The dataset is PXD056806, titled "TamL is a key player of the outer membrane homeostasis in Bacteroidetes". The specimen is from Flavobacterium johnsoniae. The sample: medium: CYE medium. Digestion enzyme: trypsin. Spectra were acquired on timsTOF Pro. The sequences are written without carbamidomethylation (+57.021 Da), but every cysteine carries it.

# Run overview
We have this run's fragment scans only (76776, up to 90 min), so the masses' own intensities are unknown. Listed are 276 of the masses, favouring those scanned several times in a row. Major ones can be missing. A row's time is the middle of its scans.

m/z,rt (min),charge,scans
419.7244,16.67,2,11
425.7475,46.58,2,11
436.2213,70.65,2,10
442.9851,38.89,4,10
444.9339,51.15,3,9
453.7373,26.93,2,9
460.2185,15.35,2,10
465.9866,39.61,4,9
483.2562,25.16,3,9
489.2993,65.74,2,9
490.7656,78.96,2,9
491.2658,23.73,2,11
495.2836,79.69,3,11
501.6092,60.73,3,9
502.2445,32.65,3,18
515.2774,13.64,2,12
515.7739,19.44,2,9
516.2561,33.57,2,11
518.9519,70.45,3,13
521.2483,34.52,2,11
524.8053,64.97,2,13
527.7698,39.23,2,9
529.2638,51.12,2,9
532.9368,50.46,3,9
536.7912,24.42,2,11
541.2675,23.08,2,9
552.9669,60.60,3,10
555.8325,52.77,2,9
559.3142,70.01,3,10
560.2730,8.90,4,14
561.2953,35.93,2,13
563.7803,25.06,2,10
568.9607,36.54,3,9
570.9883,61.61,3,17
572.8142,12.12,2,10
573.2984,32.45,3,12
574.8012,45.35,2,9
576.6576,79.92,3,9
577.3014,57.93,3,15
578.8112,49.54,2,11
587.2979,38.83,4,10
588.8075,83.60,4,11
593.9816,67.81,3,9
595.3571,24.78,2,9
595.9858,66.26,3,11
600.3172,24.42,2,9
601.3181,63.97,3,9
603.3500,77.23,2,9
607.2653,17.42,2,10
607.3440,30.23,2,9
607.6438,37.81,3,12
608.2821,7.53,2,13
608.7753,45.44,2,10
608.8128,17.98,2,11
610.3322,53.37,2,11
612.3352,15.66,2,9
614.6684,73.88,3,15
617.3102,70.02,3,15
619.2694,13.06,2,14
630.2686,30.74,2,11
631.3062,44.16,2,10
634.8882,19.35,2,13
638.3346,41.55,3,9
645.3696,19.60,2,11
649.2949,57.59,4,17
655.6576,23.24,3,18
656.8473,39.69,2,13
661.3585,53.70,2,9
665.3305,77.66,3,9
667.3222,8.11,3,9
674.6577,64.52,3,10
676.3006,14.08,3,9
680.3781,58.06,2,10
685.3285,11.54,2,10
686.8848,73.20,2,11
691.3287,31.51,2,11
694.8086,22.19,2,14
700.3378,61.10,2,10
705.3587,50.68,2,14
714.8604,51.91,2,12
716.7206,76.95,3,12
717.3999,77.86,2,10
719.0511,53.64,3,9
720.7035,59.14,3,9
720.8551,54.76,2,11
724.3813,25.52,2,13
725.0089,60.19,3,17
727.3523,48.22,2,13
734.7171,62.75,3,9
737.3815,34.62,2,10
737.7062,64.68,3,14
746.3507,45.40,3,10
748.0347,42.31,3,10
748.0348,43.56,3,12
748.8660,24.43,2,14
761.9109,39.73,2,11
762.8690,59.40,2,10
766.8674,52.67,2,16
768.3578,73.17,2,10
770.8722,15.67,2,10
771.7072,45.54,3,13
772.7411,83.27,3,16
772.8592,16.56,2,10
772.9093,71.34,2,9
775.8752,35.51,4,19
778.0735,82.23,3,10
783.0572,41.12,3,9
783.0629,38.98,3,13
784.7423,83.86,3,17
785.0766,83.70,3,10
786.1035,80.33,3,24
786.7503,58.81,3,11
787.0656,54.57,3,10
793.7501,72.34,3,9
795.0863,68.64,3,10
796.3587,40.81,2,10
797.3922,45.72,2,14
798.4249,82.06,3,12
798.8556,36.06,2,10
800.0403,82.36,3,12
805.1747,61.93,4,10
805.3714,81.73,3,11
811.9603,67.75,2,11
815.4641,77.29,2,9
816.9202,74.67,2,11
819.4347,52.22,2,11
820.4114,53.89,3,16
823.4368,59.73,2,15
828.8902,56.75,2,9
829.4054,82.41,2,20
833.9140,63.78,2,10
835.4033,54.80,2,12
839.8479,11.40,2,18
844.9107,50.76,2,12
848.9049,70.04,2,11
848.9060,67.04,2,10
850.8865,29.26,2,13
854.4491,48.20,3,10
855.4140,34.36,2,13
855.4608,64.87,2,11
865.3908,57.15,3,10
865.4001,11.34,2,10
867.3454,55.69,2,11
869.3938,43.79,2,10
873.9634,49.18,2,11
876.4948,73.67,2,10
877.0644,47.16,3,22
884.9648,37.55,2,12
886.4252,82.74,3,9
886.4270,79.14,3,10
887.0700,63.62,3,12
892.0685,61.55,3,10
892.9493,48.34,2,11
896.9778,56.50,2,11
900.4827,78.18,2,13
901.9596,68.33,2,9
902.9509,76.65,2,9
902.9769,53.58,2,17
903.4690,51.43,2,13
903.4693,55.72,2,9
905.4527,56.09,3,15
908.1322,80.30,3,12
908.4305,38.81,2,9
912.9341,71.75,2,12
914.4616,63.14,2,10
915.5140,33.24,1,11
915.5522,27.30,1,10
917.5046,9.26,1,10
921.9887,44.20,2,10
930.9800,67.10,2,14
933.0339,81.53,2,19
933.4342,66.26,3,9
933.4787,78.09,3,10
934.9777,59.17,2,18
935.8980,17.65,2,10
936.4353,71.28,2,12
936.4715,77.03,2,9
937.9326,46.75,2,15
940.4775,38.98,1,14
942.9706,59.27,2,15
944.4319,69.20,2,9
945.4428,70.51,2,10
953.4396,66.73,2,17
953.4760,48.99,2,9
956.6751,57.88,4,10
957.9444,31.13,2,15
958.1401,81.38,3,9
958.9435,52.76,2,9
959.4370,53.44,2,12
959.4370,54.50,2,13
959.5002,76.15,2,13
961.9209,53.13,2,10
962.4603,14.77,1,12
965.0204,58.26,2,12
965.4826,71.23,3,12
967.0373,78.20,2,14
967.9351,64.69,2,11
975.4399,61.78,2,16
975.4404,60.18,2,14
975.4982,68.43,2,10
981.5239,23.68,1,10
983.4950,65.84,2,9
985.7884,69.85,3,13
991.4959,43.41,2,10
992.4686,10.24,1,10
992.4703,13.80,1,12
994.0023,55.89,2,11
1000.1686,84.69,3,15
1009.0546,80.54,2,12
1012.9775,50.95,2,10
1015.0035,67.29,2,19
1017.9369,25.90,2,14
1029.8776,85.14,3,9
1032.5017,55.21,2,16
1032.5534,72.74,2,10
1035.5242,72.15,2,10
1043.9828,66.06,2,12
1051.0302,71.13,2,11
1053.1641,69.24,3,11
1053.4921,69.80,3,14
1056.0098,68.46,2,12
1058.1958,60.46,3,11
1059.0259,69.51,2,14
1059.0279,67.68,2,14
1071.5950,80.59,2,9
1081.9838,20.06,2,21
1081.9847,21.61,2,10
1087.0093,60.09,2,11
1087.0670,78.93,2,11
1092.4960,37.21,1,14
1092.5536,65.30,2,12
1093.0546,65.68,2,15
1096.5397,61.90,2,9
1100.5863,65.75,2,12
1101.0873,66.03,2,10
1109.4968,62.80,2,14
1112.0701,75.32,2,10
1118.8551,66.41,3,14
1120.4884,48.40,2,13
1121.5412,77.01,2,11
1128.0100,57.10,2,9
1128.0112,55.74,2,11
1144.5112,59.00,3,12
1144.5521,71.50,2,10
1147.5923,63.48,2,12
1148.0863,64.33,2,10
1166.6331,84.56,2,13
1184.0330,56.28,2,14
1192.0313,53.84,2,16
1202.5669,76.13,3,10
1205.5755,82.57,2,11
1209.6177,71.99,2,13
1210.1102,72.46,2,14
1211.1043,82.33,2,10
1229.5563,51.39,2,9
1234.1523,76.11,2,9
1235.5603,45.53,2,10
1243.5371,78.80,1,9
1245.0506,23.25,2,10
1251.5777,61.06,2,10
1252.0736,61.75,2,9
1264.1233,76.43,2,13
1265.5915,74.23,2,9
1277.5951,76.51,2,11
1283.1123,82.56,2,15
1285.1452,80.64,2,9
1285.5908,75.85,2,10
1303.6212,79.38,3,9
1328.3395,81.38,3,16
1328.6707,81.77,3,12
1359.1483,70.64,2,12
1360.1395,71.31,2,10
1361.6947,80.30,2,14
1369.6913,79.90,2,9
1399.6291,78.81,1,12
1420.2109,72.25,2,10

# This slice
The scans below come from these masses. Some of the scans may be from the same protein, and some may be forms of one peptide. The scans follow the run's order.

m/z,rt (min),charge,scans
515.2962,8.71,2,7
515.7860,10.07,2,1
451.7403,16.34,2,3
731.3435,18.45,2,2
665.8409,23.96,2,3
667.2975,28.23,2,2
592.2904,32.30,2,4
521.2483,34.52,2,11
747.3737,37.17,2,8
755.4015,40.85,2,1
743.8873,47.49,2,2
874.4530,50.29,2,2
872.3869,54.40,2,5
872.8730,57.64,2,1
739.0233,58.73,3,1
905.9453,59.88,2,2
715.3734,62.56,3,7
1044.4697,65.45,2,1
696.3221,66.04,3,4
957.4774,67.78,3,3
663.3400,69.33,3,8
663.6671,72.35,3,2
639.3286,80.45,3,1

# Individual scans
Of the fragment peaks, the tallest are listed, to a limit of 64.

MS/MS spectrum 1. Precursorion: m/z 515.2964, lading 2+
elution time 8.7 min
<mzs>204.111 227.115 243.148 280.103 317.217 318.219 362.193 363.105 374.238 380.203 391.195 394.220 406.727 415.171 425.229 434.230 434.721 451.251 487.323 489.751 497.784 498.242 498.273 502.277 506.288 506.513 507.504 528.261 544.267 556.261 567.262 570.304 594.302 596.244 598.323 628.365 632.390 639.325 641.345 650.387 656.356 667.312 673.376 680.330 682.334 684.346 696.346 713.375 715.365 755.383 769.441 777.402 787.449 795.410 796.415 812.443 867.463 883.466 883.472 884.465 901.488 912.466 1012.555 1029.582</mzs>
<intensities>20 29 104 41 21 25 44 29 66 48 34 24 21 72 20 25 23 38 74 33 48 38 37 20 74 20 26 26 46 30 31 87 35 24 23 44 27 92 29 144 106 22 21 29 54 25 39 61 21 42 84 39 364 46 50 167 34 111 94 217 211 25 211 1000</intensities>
Best candidate: KNHYIGVAK
Chance of being right: 0.99
From: RagB/SusD domain protein (Fjoh_4815, A5FAF6)
Assigned peaks: 243.148 b2; 317.217 y3; 362.193 b3-H2O; 374.238 y4; 380.203 b3; 394.220 y7²⁺; 406.727 b7²⁺; 415.171 internal-NHY; 451.251 y8²⁺; 487.323 y5; 506.288 precursor-H2O²⁺; 639.325 b5-NH3; 650.387 y6; 656.356 b5; 696.346 b6-NH3; 713.375 b6; 787.449 y7; 795.410 b7-NH3; 812.443 b7; 883.472 b8; 884.465 y8-NH3; 901.488 y8; 1029.582 precursor

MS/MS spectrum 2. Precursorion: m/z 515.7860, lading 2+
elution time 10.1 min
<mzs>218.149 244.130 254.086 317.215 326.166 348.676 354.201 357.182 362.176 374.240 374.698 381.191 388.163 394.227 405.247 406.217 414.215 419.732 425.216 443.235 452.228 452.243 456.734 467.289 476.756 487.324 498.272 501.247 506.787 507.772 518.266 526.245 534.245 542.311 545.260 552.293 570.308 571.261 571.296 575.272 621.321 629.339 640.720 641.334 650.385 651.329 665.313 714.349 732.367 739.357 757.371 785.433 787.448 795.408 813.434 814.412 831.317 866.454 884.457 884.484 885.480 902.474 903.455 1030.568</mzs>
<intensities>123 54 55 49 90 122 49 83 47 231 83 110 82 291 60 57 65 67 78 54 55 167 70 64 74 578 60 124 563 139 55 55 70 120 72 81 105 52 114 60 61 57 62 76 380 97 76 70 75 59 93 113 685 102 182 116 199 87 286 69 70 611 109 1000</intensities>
Relative to scan 1, this peptide measures about 0.98 Da heavier. The peaks in common include that scan's y3, y4, y5, y6, y7 and y7²⁺. Shifted by that mass: that scan's b2 to 244.130, b3 to 381.191, b6 to 714.349, b7 to 813.434, b8 to 884.457.
Best candidate: KN[Deamidated]HYIGVAK
Chance of being right: 0.99
From: RagB/SusD domain protein (Fjoh_4815, A5FAF6)
Assigned peaks: 218.149 y2; 244.130 b2; 317.215 y3; 348.676 b6-H2O²⁺; 374.240 y4; 381.191 b3; 394.227 y7²⁺; 414.215 internal-HYI; 443.235 y8-NH3²⁺; 487.324 y5; 506.787 precursor-H2O²⁺; 526.245 b4-H2O; 650.385 y6; 714.349 b6; 785.433 a7; 787.448 y7; 795.408 b7-H2O; 813.434 b7; 866.454 b8-H2O; 884.457 b8; 902.474 y8; 1030.568 precursor

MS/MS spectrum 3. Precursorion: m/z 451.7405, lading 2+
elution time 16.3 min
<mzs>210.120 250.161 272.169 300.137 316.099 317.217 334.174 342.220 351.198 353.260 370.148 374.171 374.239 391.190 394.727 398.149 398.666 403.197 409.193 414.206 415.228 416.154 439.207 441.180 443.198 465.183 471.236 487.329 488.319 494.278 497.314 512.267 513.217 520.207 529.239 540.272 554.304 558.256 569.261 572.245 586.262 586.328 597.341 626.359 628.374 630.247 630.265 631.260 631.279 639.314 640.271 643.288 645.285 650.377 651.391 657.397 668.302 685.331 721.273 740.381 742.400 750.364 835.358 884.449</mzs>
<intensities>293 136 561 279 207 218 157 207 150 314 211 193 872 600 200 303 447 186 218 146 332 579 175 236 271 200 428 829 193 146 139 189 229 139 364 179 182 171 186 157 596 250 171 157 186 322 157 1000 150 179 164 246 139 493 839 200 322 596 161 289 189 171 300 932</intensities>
Against scan 2, the neutral mass is about 128.09 Da lighter. Shared peaks include scan 2's y3, y4, y5 and y6. Moved by the same mass: scan 2's b6 to 586.262 (b5 here), b7 to 685.331 (b6 here).
Best candidate: N[Deamidated]HYIGVAK
Chance of being right: 0.95
From: RagB/SusD domain protein (Fjoh_4815, A5FAF6)
Assigned peaks: 317.217 y3; 334.174 internal-YIG; 374.239 y4; 398.149 b3-H2O; 416.154 b3; 471.236 internal-HYIG; 487.329 y5; 529.239 b4; 586.262 b5; 650.377 y6; 668.302 b6-NH3; 685.331 b6

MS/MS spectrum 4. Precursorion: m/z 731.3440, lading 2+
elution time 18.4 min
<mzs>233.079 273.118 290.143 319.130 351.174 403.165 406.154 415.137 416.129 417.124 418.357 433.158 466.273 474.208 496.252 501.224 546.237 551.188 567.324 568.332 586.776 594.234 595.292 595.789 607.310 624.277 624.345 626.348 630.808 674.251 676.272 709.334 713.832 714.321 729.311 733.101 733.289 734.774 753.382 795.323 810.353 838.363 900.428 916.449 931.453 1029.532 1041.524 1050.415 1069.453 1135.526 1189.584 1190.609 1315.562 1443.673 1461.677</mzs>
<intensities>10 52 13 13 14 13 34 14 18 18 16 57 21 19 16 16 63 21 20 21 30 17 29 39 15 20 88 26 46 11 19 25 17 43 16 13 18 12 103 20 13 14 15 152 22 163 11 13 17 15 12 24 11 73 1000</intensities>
Best candidate: SNACLYEGTYRK
Chance of being right: 0.99
From: RagB/SusD domain protein (Fjoh_4815, A5FAF6)
Assigned peaks: 273.118 b3; 415.137 b4-H2O; 416.129 b4-NH3; 433.158 b4; 466.273 y3; 546.237 b5; 567.324 y4; 586.776 y9-NH3²⁺; 595.292 y9²⁺; 595.789 y9²⁺+i; 607.310 y5-NH3; 624.345 y5; 630.808 y10²⁺; 753.382 y6; 916.449 y7; 1029.532 y8; 1189.584 y9; 1315.562 b11; 1461.677 precursor

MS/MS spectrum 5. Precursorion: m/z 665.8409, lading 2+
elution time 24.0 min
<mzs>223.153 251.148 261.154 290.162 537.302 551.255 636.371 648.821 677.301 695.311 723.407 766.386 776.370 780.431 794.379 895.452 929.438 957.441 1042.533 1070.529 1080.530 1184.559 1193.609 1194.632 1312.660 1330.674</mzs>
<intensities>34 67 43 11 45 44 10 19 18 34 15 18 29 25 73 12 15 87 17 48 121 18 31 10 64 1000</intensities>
Best candidate: HLGQDGSVYLNK
Chance of being right: 0.99
From: RagB/SusD domain protein (Fjoh_4815, A5FAF6)
Assigned peaks: 223.153 a2; 251.148 b2; 261.154 y2; 290.162 b3-H2O; 537.302 y4; 551.255 b5; 636.371 y5; 677.301 b7-H2O; 695.311 b7; 723.407 y6; 766.386 a8; 776.370 b8-H2O; 780.431 y7; 794.379 b8; 895.452 y8; 957.441 b9; 1042.533 a10; 1070.529 b10; 1080.530 y10; 1184.559 b11; 1193.609 y11; 1330.674 precursor

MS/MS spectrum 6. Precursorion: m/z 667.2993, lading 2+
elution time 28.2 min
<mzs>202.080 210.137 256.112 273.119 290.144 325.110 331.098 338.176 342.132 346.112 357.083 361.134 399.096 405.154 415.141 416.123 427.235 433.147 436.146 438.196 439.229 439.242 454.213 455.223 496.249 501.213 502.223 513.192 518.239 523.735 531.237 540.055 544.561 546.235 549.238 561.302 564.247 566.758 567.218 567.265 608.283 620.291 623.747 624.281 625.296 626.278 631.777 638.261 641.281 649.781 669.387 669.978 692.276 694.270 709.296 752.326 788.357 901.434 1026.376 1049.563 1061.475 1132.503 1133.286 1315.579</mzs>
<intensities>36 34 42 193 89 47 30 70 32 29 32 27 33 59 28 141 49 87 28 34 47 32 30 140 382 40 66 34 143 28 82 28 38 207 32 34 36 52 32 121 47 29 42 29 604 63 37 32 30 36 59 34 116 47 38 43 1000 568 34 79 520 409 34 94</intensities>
Relative to scan 4, this peptide measures about 128.09 Da lighter. Recurring here: that scan's b3, b4 and b5. Moved by the same mass: scan 4's y3 to 338.176 (y2 here), y4 to 439.229 (y3 here), y5 to 496.249 (y4 here), y6 to 625.296 (y5 here), y7 to 788.357 (y6 here).
Best candidate: SNACLYEGTYR
Chance of being right: 0.99
From: RagB/SusD domain protein (Fjoh_4815, A5FAF6)
Assigned peaks: 202.080 b2; 273.119 b3; 338.176 y2; 405.154 a4; 415.141 b4-H2O; 416.123 b4-NH3; 433.147 b4; 439.229 y3; 496.249 y4; 518.239 a5; 531.237 y8²⁺; 546.235 b5; 566.758 y9²⁺; 625.296 y5; 692.276 b6-NH3; 709.296 b6; 788.357 y6; 901.434 y7; 1061.475 y8; 1132.503 y9

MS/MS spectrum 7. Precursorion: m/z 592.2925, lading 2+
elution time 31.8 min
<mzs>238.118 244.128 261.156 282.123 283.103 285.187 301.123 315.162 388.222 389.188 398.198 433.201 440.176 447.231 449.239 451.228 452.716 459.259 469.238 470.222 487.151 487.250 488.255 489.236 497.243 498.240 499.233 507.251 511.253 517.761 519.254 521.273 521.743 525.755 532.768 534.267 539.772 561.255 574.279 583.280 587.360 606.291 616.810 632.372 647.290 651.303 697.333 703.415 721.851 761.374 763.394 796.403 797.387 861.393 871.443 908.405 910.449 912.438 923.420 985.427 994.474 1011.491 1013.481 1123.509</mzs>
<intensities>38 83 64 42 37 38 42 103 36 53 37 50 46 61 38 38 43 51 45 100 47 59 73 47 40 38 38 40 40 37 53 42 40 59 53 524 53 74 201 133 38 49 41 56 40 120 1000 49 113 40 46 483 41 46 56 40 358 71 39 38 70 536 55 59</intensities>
Best candidate: ATTNVYSWNK
Chance of being right: 0.99
From: RagB/SusD domain protein (Fjoh_4815, A5FAF6)
Assigned peaks: 244.128 y2-NH3; 261.156 y2; 447.231 y3; 459.259 a5; 469.238 b5-H2O; 470.222 b5-NH3; 487.250 b5; 497.243 y8-H2O²⁺; 534.267 y4; 583.280 precursor-H2O²⁺; 697.333 y5; 796.403 y6; 910.449 y7; 923.420 b8; 994.474 y8-NH3; 1011.491 y8

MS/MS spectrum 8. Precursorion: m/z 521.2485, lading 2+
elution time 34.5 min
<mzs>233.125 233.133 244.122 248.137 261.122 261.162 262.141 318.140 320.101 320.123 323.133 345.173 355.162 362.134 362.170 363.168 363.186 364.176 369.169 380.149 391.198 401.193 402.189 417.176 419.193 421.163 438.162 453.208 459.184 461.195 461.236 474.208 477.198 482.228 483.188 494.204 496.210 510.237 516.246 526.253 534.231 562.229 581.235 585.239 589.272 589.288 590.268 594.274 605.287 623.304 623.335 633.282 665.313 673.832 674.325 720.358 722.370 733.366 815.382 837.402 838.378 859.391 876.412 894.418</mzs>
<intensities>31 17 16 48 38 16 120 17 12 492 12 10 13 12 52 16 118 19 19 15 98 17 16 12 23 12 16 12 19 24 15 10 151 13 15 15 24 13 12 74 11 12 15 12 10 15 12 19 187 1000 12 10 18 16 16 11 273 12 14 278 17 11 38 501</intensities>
Best candidate: FGDVPYTDK
Chance of being right: 0.99
From: RagB/SusD domain protein (Fjoh_4815, A5FAF6)
Assigned peaks: 261.122 internal-PY; 262.141 y2; 320.123 b3; 345.173 y3-H2O; 362.170 internal-PYT; 363.186 y3; 391.198 a4; 419.193 b4; 477.198 internal-PYTD; 516.246 b5; 526.253 y4; 605.287 y5-H2O; 623.304 y5; 722.370 y6; 837.402 y7; 876.412 y8-H2O; 894.418 y8

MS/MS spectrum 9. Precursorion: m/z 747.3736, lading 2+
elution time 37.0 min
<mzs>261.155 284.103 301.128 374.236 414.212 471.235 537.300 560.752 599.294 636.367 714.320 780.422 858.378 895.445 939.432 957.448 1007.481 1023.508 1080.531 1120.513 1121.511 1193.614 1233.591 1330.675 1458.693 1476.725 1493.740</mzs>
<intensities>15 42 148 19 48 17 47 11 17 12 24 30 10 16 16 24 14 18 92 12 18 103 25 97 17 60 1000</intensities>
Against scan 5, the neutral mass is about 163.07 Da heavier. Recurring here: that scan's y2, y4, y5, y7, y8, y10 and y11. Moved by the same mass: that scan's b2 to 414.212 (b3 here), b5 to 714.320 (b6 here), b7 to 858.378 (b8 here), b8 to 957.448 (b9 here), b9 to 1120.513 (b10 here).
Best candidate: YHLGQDGSVYLNK
Chance of being right: 0.99
From: RagB/SusD domain protein (Fjoh_4815, A5FAF6)
Assigned peaks: 261.155 y2; 301.128 b2; 374.236 y3; 414.212 b3; 471.235 b4; 537.300 y4; 560.752 b10²⁺; 599.294 b5; 636.367 y5; 714.320 b6; 780.422 y7; 858.378 b8; 895.445 y8; 939.432 b9-H2O; 957.448 b9; 1023.508 y9; 1080.531 y10; 1120.513 b10; 1193.614 y11; 1233.591 b11; 1330.675 y12; 1493.740 precursor

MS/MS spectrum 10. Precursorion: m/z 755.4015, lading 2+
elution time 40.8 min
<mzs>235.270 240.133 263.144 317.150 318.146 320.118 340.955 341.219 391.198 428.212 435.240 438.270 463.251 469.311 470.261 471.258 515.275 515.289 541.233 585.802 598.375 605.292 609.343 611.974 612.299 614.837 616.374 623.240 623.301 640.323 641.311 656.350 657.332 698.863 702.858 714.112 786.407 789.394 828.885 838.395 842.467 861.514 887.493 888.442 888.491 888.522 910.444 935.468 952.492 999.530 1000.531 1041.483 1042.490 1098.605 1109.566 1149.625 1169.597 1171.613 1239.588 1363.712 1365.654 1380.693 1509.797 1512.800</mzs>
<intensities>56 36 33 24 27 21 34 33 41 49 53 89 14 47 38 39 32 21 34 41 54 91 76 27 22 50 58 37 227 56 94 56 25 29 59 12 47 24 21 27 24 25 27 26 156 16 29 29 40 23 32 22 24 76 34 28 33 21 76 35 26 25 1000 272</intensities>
Best candidate: LVQKFGDVPYTDK
Chance of being right: 0.99
From: RagB/SusD domain protein (Fjoh_4815, A5FAF6)
Assigned peaks: 341.219 b3; 435.240 b8-H2O²⁺; 469.311 b4; 598.375 b5-H2O; 605.292 y5-H2O; 616.374 b5; 623.301 y5; 640.323 y11-H2O²⁺; 698.863 y12²⁺; 887.493 b8; 1041.483 y9; 1042.490 y9+i; 1169.597 y10; 1363.712 b12; 1509.797 precursor

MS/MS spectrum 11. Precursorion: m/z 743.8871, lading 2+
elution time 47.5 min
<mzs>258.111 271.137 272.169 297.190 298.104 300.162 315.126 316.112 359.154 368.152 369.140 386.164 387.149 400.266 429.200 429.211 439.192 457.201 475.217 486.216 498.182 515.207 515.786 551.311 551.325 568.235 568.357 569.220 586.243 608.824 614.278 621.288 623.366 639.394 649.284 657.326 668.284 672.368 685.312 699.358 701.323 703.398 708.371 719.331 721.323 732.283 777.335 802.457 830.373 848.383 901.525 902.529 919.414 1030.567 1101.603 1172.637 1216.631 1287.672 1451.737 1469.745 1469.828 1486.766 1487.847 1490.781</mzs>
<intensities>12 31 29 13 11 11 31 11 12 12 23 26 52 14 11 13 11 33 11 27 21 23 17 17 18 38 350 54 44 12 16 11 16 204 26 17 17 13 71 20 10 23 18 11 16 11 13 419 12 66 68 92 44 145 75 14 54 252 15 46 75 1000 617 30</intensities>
Best candidate: AQADAEVYAPAKPR
Chance of being right: 0.99
From: RagB/SusD domain protein (Fjoh_4815, A5FAF6)
Assigned peaks: 271.137 b3; 272.169 y2; 297.190 internal-PAK; 298.104 internal-DAE-H2O; 316.112 internal-DAE; 368.152 b4-H2O; 369.140 b4-NH3; 386.164 b4; 387.149 internal-ADAE; 400.266 y3; 429.211 a5; 439.192 b5-H2O; 457.201 b5; 515.786 y9²⁺; 551.311 y10²⁺; 551.325 y5-NH3; 568.235 b6-H2O; 568.357 y5; 569.220 b6-NH3; 586.243 b6; 608.824 y11²⁺; 639.394 y6; 668.284 b7-NH3; 685.312 b7; 699.358 y13-H2O²⁺; 708.371 y13²⁺; 802.457 y7; 830.373 b8-H2O; 848.383 b8; 901.525 y8; 919.414 b9; 1030.567 y9; 1101.603 y10; 1216.631 y11; 1287.672 y12; 1486.766 precursor

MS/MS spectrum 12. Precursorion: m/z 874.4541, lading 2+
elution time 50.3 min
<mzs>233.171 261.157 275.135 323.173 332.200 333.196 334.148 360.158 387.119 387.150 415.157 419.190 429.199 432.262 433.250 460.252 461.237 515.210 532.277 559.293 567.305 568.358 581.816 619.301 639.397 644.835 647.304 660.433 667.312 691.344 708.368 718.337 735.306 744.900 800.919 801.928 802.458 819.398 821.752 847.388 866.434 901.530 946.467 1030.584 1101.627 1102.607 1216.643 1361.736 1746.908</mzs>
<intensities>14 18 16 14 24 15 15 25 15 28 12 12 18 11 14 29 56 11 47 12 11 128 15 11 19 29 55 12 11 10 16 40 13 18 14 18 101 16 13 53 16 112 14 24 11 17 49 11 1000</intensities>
Against scan 11, the neutral mass is about 261.13 Da heavier. Shared peaks include scan 11's y5, y6, y7, y8, y9, y10 and y11. Shifted by that mass: that scan's b3 to 532.277 (b5 here), b4 to 647.304 (b6 here), b5 to 718.337 (b7 here), b6 to 847.388 (b8 here), b7 to 946.467 (b9 here).
Best candidate: FLAQ[Deamidated]ADAEVYAPAKPR
Chance of being right: 0.90
From: RagB/SusD domain protein (Fjoh_4815, A5FAF6)
Assigned peaks: 261.157 b2; 332.200 b3; 387.150 internal-AQ[Deamidated]AD; 461.237 b4; 532.277 b5; 568.358 y5; 639.397 y6; 647.304 b6; 718.337 b7; 800.919 y15²⁺; 802.458 y7; 847.388 b8; 901.530 y8; 946.467 b9; 1030.584 y9; 1101.627 y10; 1216.643 y11

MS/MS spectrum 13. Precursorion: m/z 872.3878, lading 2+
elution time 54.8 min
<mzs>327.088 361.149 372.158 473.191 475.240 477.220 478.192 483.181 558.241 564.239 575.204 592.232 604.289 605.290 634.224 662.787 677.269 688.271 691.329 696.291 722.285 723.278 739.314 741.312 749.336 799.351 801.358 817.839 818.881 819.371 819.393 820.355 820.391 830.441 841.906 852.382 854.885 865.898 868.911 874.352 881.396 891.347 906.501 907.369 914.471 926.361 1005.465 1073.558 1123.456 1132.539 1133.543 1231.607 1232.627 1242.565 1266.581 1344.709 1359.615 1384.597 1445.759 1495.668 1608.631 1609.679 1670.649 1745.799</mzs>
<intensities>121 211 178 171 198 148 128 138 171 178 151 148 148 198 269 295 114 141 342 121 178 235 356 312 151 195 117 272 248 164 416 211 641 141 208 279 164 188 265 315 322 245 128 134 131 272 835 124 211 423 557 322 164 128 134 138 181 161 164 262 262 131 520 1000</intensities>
Best candidate: FTNDNFWQSEDNVK
Chance of being right: 0.99
From: RagB/SusD domain protein (Fjoh_4815, A5FAF6)
Assigned peaks: 478.192 b4; 575.204 b5-NH3; 592.232 b5; 604.289 y5; 691.329 y6; 722.285 b6-NH3; 739.314 b6; 801.358 y7-H2O; 819.393 y7; 907.369 b7-H2O; 1005.465 y8; 1123.456 b9-NH3; 1266.581 y10; 1495.668 y12

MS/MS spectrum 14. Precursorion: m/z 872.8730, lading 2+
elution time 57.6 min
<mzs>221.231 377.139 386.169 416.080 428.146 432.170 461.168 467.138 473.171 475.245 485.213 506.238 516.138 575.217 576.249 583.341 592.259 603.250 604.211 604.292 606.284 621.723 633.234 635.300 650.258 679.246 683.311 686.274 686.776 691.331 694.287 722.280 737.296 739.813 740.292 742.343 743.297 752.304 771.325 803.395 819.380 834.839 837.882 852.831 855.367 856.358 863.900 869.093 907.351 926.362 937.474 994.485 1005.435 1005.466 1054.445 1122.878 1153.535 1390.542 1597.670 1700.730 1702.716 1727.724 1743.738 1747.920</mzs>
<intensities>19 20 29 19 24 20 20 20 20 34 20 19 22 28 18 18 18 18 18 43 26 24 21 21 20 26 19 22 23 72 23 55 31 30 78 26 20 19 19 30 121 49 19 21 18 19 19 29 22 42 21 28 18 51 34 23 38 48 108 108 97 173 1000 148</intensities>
Best candidate: FTNDN[Deamidated]FWQSEDNVK
Chance of being right: 0.40
Not ruled out: FTN[Deamidated]DNFWQSEDNVK - 0.35
From: RagB/SusD domain protein (Fjoh_4815, A5FAF6), if the peptide is right
Assigned peaks, assuming the first: 461.168 b4-NH3; 475.245 y4; 575.217 b5-H2O; 604.292 y5; 691.331 y6; 722.280 b6-H2O; 739.813 y12-H2O²⁺; 740.292 b6; 819.380 y7; 926.362 b7; 1005.466 y8; 1054.445 b8; 1597.670 y13

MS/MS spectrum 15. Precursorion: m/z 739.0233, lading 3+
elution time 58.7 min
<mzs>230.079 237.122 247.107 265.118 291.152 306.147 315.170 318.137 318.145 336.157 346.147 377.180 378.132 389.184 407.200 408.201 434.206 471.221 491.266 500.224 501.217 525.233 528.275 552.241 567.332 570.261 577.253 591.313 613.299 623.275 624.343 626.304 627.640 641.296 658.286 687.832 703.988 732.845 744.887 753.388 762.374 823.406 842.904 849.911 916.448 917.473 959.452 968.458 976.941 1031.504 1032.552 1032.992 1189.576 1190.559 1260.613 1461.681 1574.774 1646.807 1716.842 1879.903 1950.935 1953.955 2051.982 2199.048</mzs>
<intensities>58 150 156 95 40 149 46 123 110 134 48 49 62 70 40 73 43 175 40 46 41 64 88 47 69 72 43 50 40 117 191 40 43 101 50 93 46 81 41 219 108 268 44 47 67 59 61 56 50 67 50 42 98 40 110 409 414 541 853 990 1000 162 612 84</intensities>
Relative to scan 4, this peptide measures about 753.37 Da heavier. Recurring here: that scan's y4, y5, y6, y7 and y9.
Best candidate: YTAYAALSNACLYEGTYRK
Chance of being right: 0.99
From: RagB/SusD domain protein (Fjoh_4815, A5FAF6)
Assigned peaks: 237.122 a2; 247.107 b2-H2O; 265.118 b2; 306.147 internal-AYA; 318.145 b3-H2O; 336.157 b3; 377.180 internal-AYAA; 552.241 b5-H2O; 567.332 y4; 570.261 b5; 613.299 a6; 623.275 b6-H2O; 624.343 y5; 641.296 b6; 687.832 y11²⁺; 753.388 y6; 823.406 y14²⁺; 849.911 y15-H2O²⁺; 916.448 y7; 1189.576 y9; 1260.613 y10; 1461.681 y12; 1574.774 y13; 1716.842 y15; 1879.903 y16; 1950.935 y17; 2051.982 y18

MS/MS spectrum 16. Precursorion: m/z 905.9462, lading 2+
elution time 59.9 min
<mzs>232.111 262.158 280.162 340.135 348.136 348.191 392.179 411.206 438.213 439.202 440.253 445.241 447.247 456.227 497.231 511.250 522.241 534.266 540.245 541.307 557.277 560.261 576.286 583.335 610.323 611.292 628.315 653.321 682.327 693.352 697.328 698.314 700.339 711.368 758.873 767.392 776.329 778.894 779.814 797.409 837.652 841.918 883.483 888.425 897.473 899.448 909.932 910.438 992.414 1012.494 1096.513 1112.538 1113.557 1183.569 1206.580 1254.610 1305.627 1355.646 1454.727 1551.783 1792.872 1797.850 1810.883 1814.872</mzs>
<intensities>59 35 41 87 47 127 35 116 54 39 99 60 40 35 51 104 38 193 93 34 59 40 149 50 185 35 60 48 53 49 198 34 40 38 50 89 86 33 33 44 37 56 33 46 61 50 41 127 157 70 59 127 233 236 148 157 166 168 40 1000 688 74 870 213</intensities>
Relative to scan 7, the neutral mass is about 627.31 Da heavier. Recurring here: that scan's y4, y5 and y7.
Best candidate: QMPVTAATTNVYSWNK
Chance of being right: 0.98
From: RagB/SusD domain protein (Fjoh_4815, A5FAF6)
Assigned peaks: 232.111 a2; 340.135 b3-NH3; 438.213 b4-H2O; 439.202 b4-NH3; 440.253 internal-PVTAA; 456.227 b4; 534.266 y4; 540.245 b5-NH3; 557.277 b5; 611.292 b6-NH3; 628.315 b6; 682.327 b7-NH3; 697.328 y5; 767.392 y14-H2O²⁺; 841.918 y15²⁺; 910.438 y7; 1112.538 y9; 1183.569 y10; 1254.610 y11; 1355.646 y12; 1454.727 y13; 1551.783 y14; 1810.883 precursor

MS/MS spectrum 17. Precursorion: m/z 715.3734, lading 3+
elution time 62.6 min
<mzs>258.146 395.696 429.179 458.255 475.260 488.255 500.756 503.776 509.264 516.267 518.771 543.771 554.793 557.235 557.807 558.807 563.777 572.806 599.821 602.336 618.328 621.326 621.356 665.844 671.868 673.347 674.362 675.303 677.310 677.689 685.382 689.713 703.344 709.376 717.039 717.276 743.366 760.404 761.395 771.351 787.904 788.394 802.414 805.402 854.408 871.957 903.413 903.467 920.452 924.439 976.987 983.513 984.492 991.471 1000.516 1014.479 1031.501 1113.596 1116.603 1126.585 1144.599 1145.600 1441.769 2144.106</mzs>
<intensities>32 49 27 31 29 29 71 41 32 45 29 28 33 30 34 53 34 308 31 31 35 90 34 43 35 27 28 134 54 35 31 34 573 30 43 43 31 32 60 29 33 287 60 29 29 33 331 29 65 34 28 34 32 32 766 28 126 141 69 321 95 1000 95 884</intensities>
Best candidate: RCNLMLDKIPTVPMAQEK
Chance of being right: 0.99
From: RagB/SusD domain protein (Fjoh_4815, A5FAF6)
Assigned peaks: 258.146 y2-H2O; 475.260 y4; 488.255 internal-MLDK; 500.756 y9²⁺; 516.267 b8²⁺; 572.806 b9²⁺; 621.326 b10²⁺; 621.356 y11²⁺; 675.303 b5; 703.344 y6; 709.376 precursor-H2O³⁺; 761.395 b13-NH3²⁺; 771.351 b6-NH3; 788.394 b6; 802.414 y7; 903.413 b7; 903.467 y8; 1000.516 y9; 1014.479 b8-NH3; 1031.501 b8; 1113.596 y10; 1116.603 a9; 1126.585 b9-H2O; 1144.599 b9; 1441.769 b12; 2144.106 precursor

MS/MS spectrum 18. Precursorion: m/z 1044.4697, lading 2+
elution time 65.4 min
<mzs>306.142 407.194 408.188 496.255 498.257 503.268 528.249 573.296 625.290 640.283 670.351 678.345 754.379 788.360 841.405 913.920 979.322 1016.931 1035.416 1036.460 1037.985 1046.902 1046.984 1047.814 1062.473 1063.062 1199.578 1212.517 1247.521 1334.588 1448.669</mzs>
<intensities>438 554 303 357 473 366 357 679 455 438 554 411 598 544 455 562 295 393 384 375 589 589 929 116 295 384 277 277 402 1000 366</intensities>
Best candidate: YTAYAALSN[Deamidated]ACLYEGTYR
Chance of being right: 0.40
From: RagB/SusD domain protein (Fjoh_4815, A5FAF6), if the peptide is right
Assigned peaks: 407.194 internal-TAYA; 496.255 y4; 625.290 y5; 754.379 b7; 788.360 y6; 841.405 b8; 1247.521 y10; 1334.588 y11

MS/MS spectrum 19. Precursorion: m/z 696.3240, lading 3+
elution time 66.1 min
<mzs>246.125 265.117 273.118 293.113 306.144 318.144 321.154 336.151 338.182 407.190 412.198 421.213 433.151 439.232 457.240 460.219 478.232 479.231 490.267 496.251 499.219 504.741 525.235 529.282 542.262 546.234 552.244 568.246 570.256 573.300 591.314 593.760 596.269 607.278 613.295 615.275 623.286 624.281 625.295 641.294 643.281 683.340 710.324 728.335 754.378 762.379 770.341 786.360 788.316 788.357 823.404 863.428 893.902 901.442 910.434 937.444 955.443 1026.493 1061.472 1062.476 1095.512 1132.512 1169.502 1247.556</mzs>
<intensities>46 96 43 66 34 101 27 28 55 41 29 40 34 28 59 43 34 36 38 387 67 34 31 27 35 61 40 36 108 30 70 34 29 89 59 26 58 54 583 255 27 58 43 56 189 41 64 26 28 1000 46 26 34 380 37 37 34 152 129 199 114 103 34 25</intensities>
Relative to scan 15, this peptide measures about 128.10 Da lighter. Recurring here: that scan's b2, b5 and b6. Shifted by that mass: that scan's y4 to 439.232 (y3 here), y5 to 496.251 (y4 here), y6 to 625.295 (y5 here), y7 to 788.357 (y6 here), y9 to 1061.472 (y8 here).
Best candidate: YTAYAALSNACLYEGTYR
Chance of being right: 0.99
From: RagB/SusD domain protein (Fjoh_4815, A5FAF6)
Assigned peaks: 265.117 b2; 273.118 internal-SNA; 293.113 internal-YE; 306.144 internal-AYA; 318.144 b3-H2O; 321.154 y2-NH3; 338.182 y2; 407.190 internal-TAYA; 433.151 internal-SNAC; 439.232 y3; 496.251 y4; 499.219 b4; 542.262 a5; 552.244 b5-H2O; 570.256 b5; 607.278 y5-H2O; 613.295 a6; 623.286 b6-H2O; 625.295 y5; 641.294 b6; 754.378 b7; 770.341 y6-H2O; 786.360 y14-NH3²⁺; 788.357 y6; 823.404 b8-H2O; 901.442 y7; 937.444 b9-H2O; 1026.493 b10; 1061.472 y8; 1132.512 y9; 1169.502 b11-NH3

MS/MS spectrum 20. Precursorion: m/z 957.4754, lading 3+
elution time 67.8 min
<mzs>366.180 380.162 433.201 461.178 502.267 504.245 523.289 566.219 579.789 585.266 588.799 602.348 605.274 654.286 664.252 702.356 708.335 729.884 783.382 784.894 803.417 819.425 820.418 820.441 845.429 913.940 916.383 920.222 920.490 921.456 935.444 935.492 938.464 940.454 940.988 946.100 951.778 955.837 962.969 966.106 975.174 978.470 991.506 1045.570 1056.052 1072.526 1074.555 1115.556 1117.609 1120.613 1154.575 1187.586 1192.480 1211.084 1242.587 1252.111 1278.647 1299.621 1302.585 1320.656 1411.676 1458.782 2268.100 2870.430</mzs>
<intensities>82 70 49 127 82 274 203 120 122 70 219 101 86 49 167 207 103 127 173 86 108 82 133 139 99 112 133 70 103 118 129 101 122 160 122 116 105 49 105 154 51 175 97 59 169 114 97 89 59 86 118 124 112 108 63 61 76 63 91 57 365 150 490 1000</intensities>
Best candidate: NVTVNKYTAYAALSNACLYEGTYRK
Chance of being right: 0.70
From: RagB/SusD domain protein (Fjoh_4815, A5FAF6), if the peptide is right
Assigned peaks: 819.425 b7; 920.490 b8; 921.456 b17²⁺; 940.454 y16²⁺; 991.506 b9; 1154.575 b10; 1242.587 y10-H2O; 1278.647 y22²⁺; 1320.656 y23-NH3²⁺; 2870.430 precursor

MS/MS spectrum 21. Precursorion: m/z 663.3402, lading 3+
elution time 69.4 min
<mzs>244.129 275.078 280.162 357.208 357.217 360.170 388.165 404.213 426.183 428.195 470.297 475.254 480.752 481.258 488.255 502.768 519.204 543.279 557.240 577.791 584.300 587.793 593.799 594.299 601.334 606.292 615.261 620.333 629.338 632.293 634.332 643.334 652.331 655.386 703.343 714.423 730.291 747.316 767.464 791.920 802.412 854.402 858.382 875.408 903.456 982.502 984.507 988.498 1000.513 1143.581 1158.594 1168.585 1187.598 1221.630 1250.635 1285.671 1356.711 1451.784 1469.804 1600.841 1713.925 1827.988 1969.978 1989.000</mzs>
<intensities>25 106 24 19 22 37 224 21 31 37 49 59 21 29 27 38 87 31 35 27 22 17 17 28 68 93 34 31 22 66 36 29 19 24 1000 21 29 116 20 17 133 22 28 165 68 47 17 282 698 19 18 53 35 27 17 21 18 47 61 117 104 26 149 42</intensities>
Compared with scan 17, this peptide measures about 156.10 Da lighter. The peaks in common include that scan's y4, y6, y7, y8 and y9. Shifted by that mass: that scan's b5 to 519.204 (b4 here), b6 to 632.293 (b5 here), b7 to 747.316 (b6 here), b8 to 875.408 (b7 here), b9 to 988.498 (b8 here).
Best candidate: CNLMLDKIPTVPMAQEK
Chance of being right: 0.99
From: RagB/SusD domain protein (Fjoh_4815, A5FAF6)
Assigned peaks: 244.129 internal-DK; 275.078 b2; 360.170 a3; 388.165 b3; 404.213 y3; 428.195 internal-PMAQ; 470.297 internal-LDKI; 475.254 y4; 488.255 internal-MLDK; 519.204 b4; 543.279 b9²⁺; 557.240 internal-PMAQE; 593.799 b10²⁺; 606.292 y5; 615.261 b5-NH3; 632.293 b5; 634.332 b11-H2O²⁺; 643.334 b11²⁺; 703.343 y6; 730.291 b6-NH3; 747.316 b6; 791.920 y14-H2O²⁺; 802.412 y7; 858.382 b7-NH3; 875.408 b7; 903.456 y8; 982.502 y9-H2O; 988.498 b8; 1000.513 y9; 1168.585 b10-H2O; 1285.671 b11; 1356.711 y12; 1451.784 y13-H2O; 1469.804 y13; 1600.841 y14; 1713.925 y15; 1827.988 y16

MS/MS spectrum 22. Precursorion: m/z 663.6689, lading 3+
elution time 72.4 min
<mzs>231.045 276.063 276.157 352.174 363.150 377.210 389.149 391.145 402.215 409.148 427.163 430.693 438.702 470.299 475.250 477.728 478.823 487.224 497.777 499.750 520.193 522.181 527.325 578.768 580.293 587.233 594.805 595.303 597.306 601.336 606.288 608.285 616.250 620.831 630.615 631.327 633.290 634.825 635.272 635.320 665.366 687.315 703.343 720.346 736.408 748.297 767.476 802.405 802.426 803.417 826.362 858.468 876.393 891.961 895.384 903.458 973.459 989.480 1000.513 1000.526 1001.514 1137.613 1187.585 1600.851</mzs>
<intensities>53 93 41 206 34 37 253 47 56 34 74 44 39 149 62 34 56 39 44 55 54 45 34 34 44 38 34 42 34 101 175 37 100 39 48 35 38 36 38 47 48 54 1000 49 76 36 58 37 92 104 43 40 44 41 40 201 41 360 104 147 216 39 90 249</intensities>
Against scan 21, the neutral mass is about 0.99 Da heavier. Recurring here: scan 21's y4, y5, y6, y7, y8, y9 and y14. Moved by the same mass: scan 21's b2 to 276.063, b3 to 389.149, b4 to 520.193, b6 to 748.297, b7 to 876.393.
Best candidate: CN[Deamidated]LMLDKIPTVPMAQEK
Chance of being right: 0.99
From: RagB/SusD domain protein (Fjoh_4815, A5FAF6)
Assigned peaks: 276.063 b2; 276.157 y2; 352.174 y6²⁺; 389.149 b3; 438.702 b7²⁺; 470.299 internal-LDKI; 475.250 y4; 520.193 b4; 597.306 internal-PTVPMA; 606.288 y5; 616.250 b5-NH3; 634.825 b11-H2O²⁺; 635.320 b11-NH3²⁺; 703.343 y6; 748.297 b6; 802.405 y7; 876.393 b7; 903.458 y8; 989.480 b8; 1000.513 y9; 1187.585 b10; 1600.851 y14

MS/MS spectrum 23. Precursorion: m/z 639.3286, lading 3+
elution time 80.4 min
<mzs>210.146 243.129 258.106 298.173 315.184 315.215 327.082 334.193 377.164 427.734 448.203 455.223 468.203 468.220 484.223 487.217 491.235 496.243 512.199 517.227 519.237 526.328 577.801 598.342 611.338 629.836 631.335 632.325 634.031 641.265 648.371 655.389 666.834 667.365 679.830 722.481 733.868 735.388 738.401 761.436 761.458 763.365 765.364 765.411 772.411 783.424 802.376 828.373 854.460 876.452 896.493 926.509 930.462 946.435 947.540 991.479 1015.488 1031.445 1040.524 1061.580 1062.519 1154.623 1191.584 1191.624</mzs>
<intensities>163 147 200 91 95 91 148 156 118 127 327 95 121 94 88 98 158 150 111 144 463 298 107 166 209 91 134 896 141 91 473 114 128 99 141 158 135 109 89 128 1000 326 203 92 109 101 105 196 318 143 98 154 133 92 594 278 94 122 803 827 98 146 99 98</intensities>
Best candidate: VIAELQEAADLMLAADDK
Chance of being right: 0.99
From: RagB/SusD domain protein (Fjoh_4815, A5FAF6)
Assigned peaks: 258.106 internal-AAD; 377.164 y3; 448.203 y4; 496.243 y9²⁺; 519.237 y5; 526.328 b5; 632.325 y6; 763.365 y7; 765.411 b7-H2O; 783.424 b7; 854.460 b8; 876.452 y8; 991.479 y9; 1040.524 b10; 1062.519 y10

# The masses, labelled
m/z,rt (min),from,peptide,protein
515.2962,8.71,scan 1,KNHYIGVAK,RagB/SusD domain protein (A5FAF6)
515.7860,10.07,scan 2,KN[Deamidated]HYIGVAK,RagB/SusD domain protein (A5FAF6)
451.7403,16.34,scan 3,N[Deamidated]HYIGVAK,RagB/SusD domain protein (A5FAF6)
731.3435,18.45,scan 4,SNACLYEGTYRK,RagB/SusD domain protein (A5FAF6)
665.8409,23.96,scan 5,HLGQDGSVYLNK,RagB/SusD domain protein (A5FAF6)
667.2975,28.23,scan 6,SNACLYEGTYR,RagB/SusD domain protein (A5FAF6)
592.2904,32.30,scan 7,ATTNVYSWNK,RagB/SusD domain protein (A5FAF6)
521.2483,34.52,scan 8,FGDVPYTDK,RagB/SusD domain protein (A5FAF6)
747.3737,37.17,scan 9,YHLGQDGSVYLNK,RagB/SusD domain protein (A5FAF6)
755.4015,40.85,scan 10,LVQKFGDVPYTDK,RagB/SusD domain protein (A5FAF6)
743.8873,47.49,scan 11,AQADAEVYAPAKPR,RagB/SusD domain protein (A5FAF6)
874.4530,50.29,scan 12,FLAQ[Deamidated]ADAEVYAPAKPR,RagB/SusD domain protein (A5FAF6)
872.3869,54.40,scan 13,FTNDNFWQSEDNVK,RagB/SusD domain protein (A5FAF6)
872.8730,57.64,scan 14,FTNDN[Deamidated]FWQSEDNVK (only a guess),"RagB/SusD domain protein (A5FAF6), if the peptide is right"
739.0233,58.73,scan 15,YTAYAALSNACLYEGTYRK,RagB/SusD domain protein (A5FAF6)
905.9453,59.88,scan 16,QMPVTAATTNVYSWNK,RagB/SusD domain protein (A5FAF6)
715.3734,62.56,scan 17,RCNLMLDKIPTVPMAQEK,RagB/SusD domain protein (A5FAF6)
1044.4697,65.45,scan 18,YTAYAALSN[Deamidated]ACLYEGTYR (only a guess),"RagB/SusD domain protein (A5FAF6), if the peptide is right"
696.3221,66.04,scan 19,YTAYAALSNACLYEGTYR,RagB/SusD domain protein (A5FAF6)
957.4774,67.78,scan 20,NVTVNKYTAYAALSNACLYEGTYRK (uncertain),"RagB/SusD domain protein (A5FAF6), if the peptide is right"
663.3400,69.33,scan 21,CNLMLDKIPTVPMAQEK,RagB/SusD domain protein (A5FAF6)
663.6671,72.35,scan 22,CN[Deamidated]LMLDKIPTVPMAQEK,RagB/SusD domain protein (A5FAF6)
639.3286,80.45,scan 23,VIAELQEAADLMLAADDK,RagB/SusD domain protein (A5FAF6)

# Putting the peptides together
- Scans 1, 2, 3, 4, 5, 6, 7, 8, 9, 10, 11, 12, 13, 15, 16, 17, 19, 21, 22 and 23: 18 peptides of RagB/SusD domain protein (Fjoh_4815, A5FAF6). These scans cover residues 38-51, 95-110, 117-143, 153-181, 188-205 and 212-243 of its 577 residues. Scans 14, 18 and 20 may belong here too.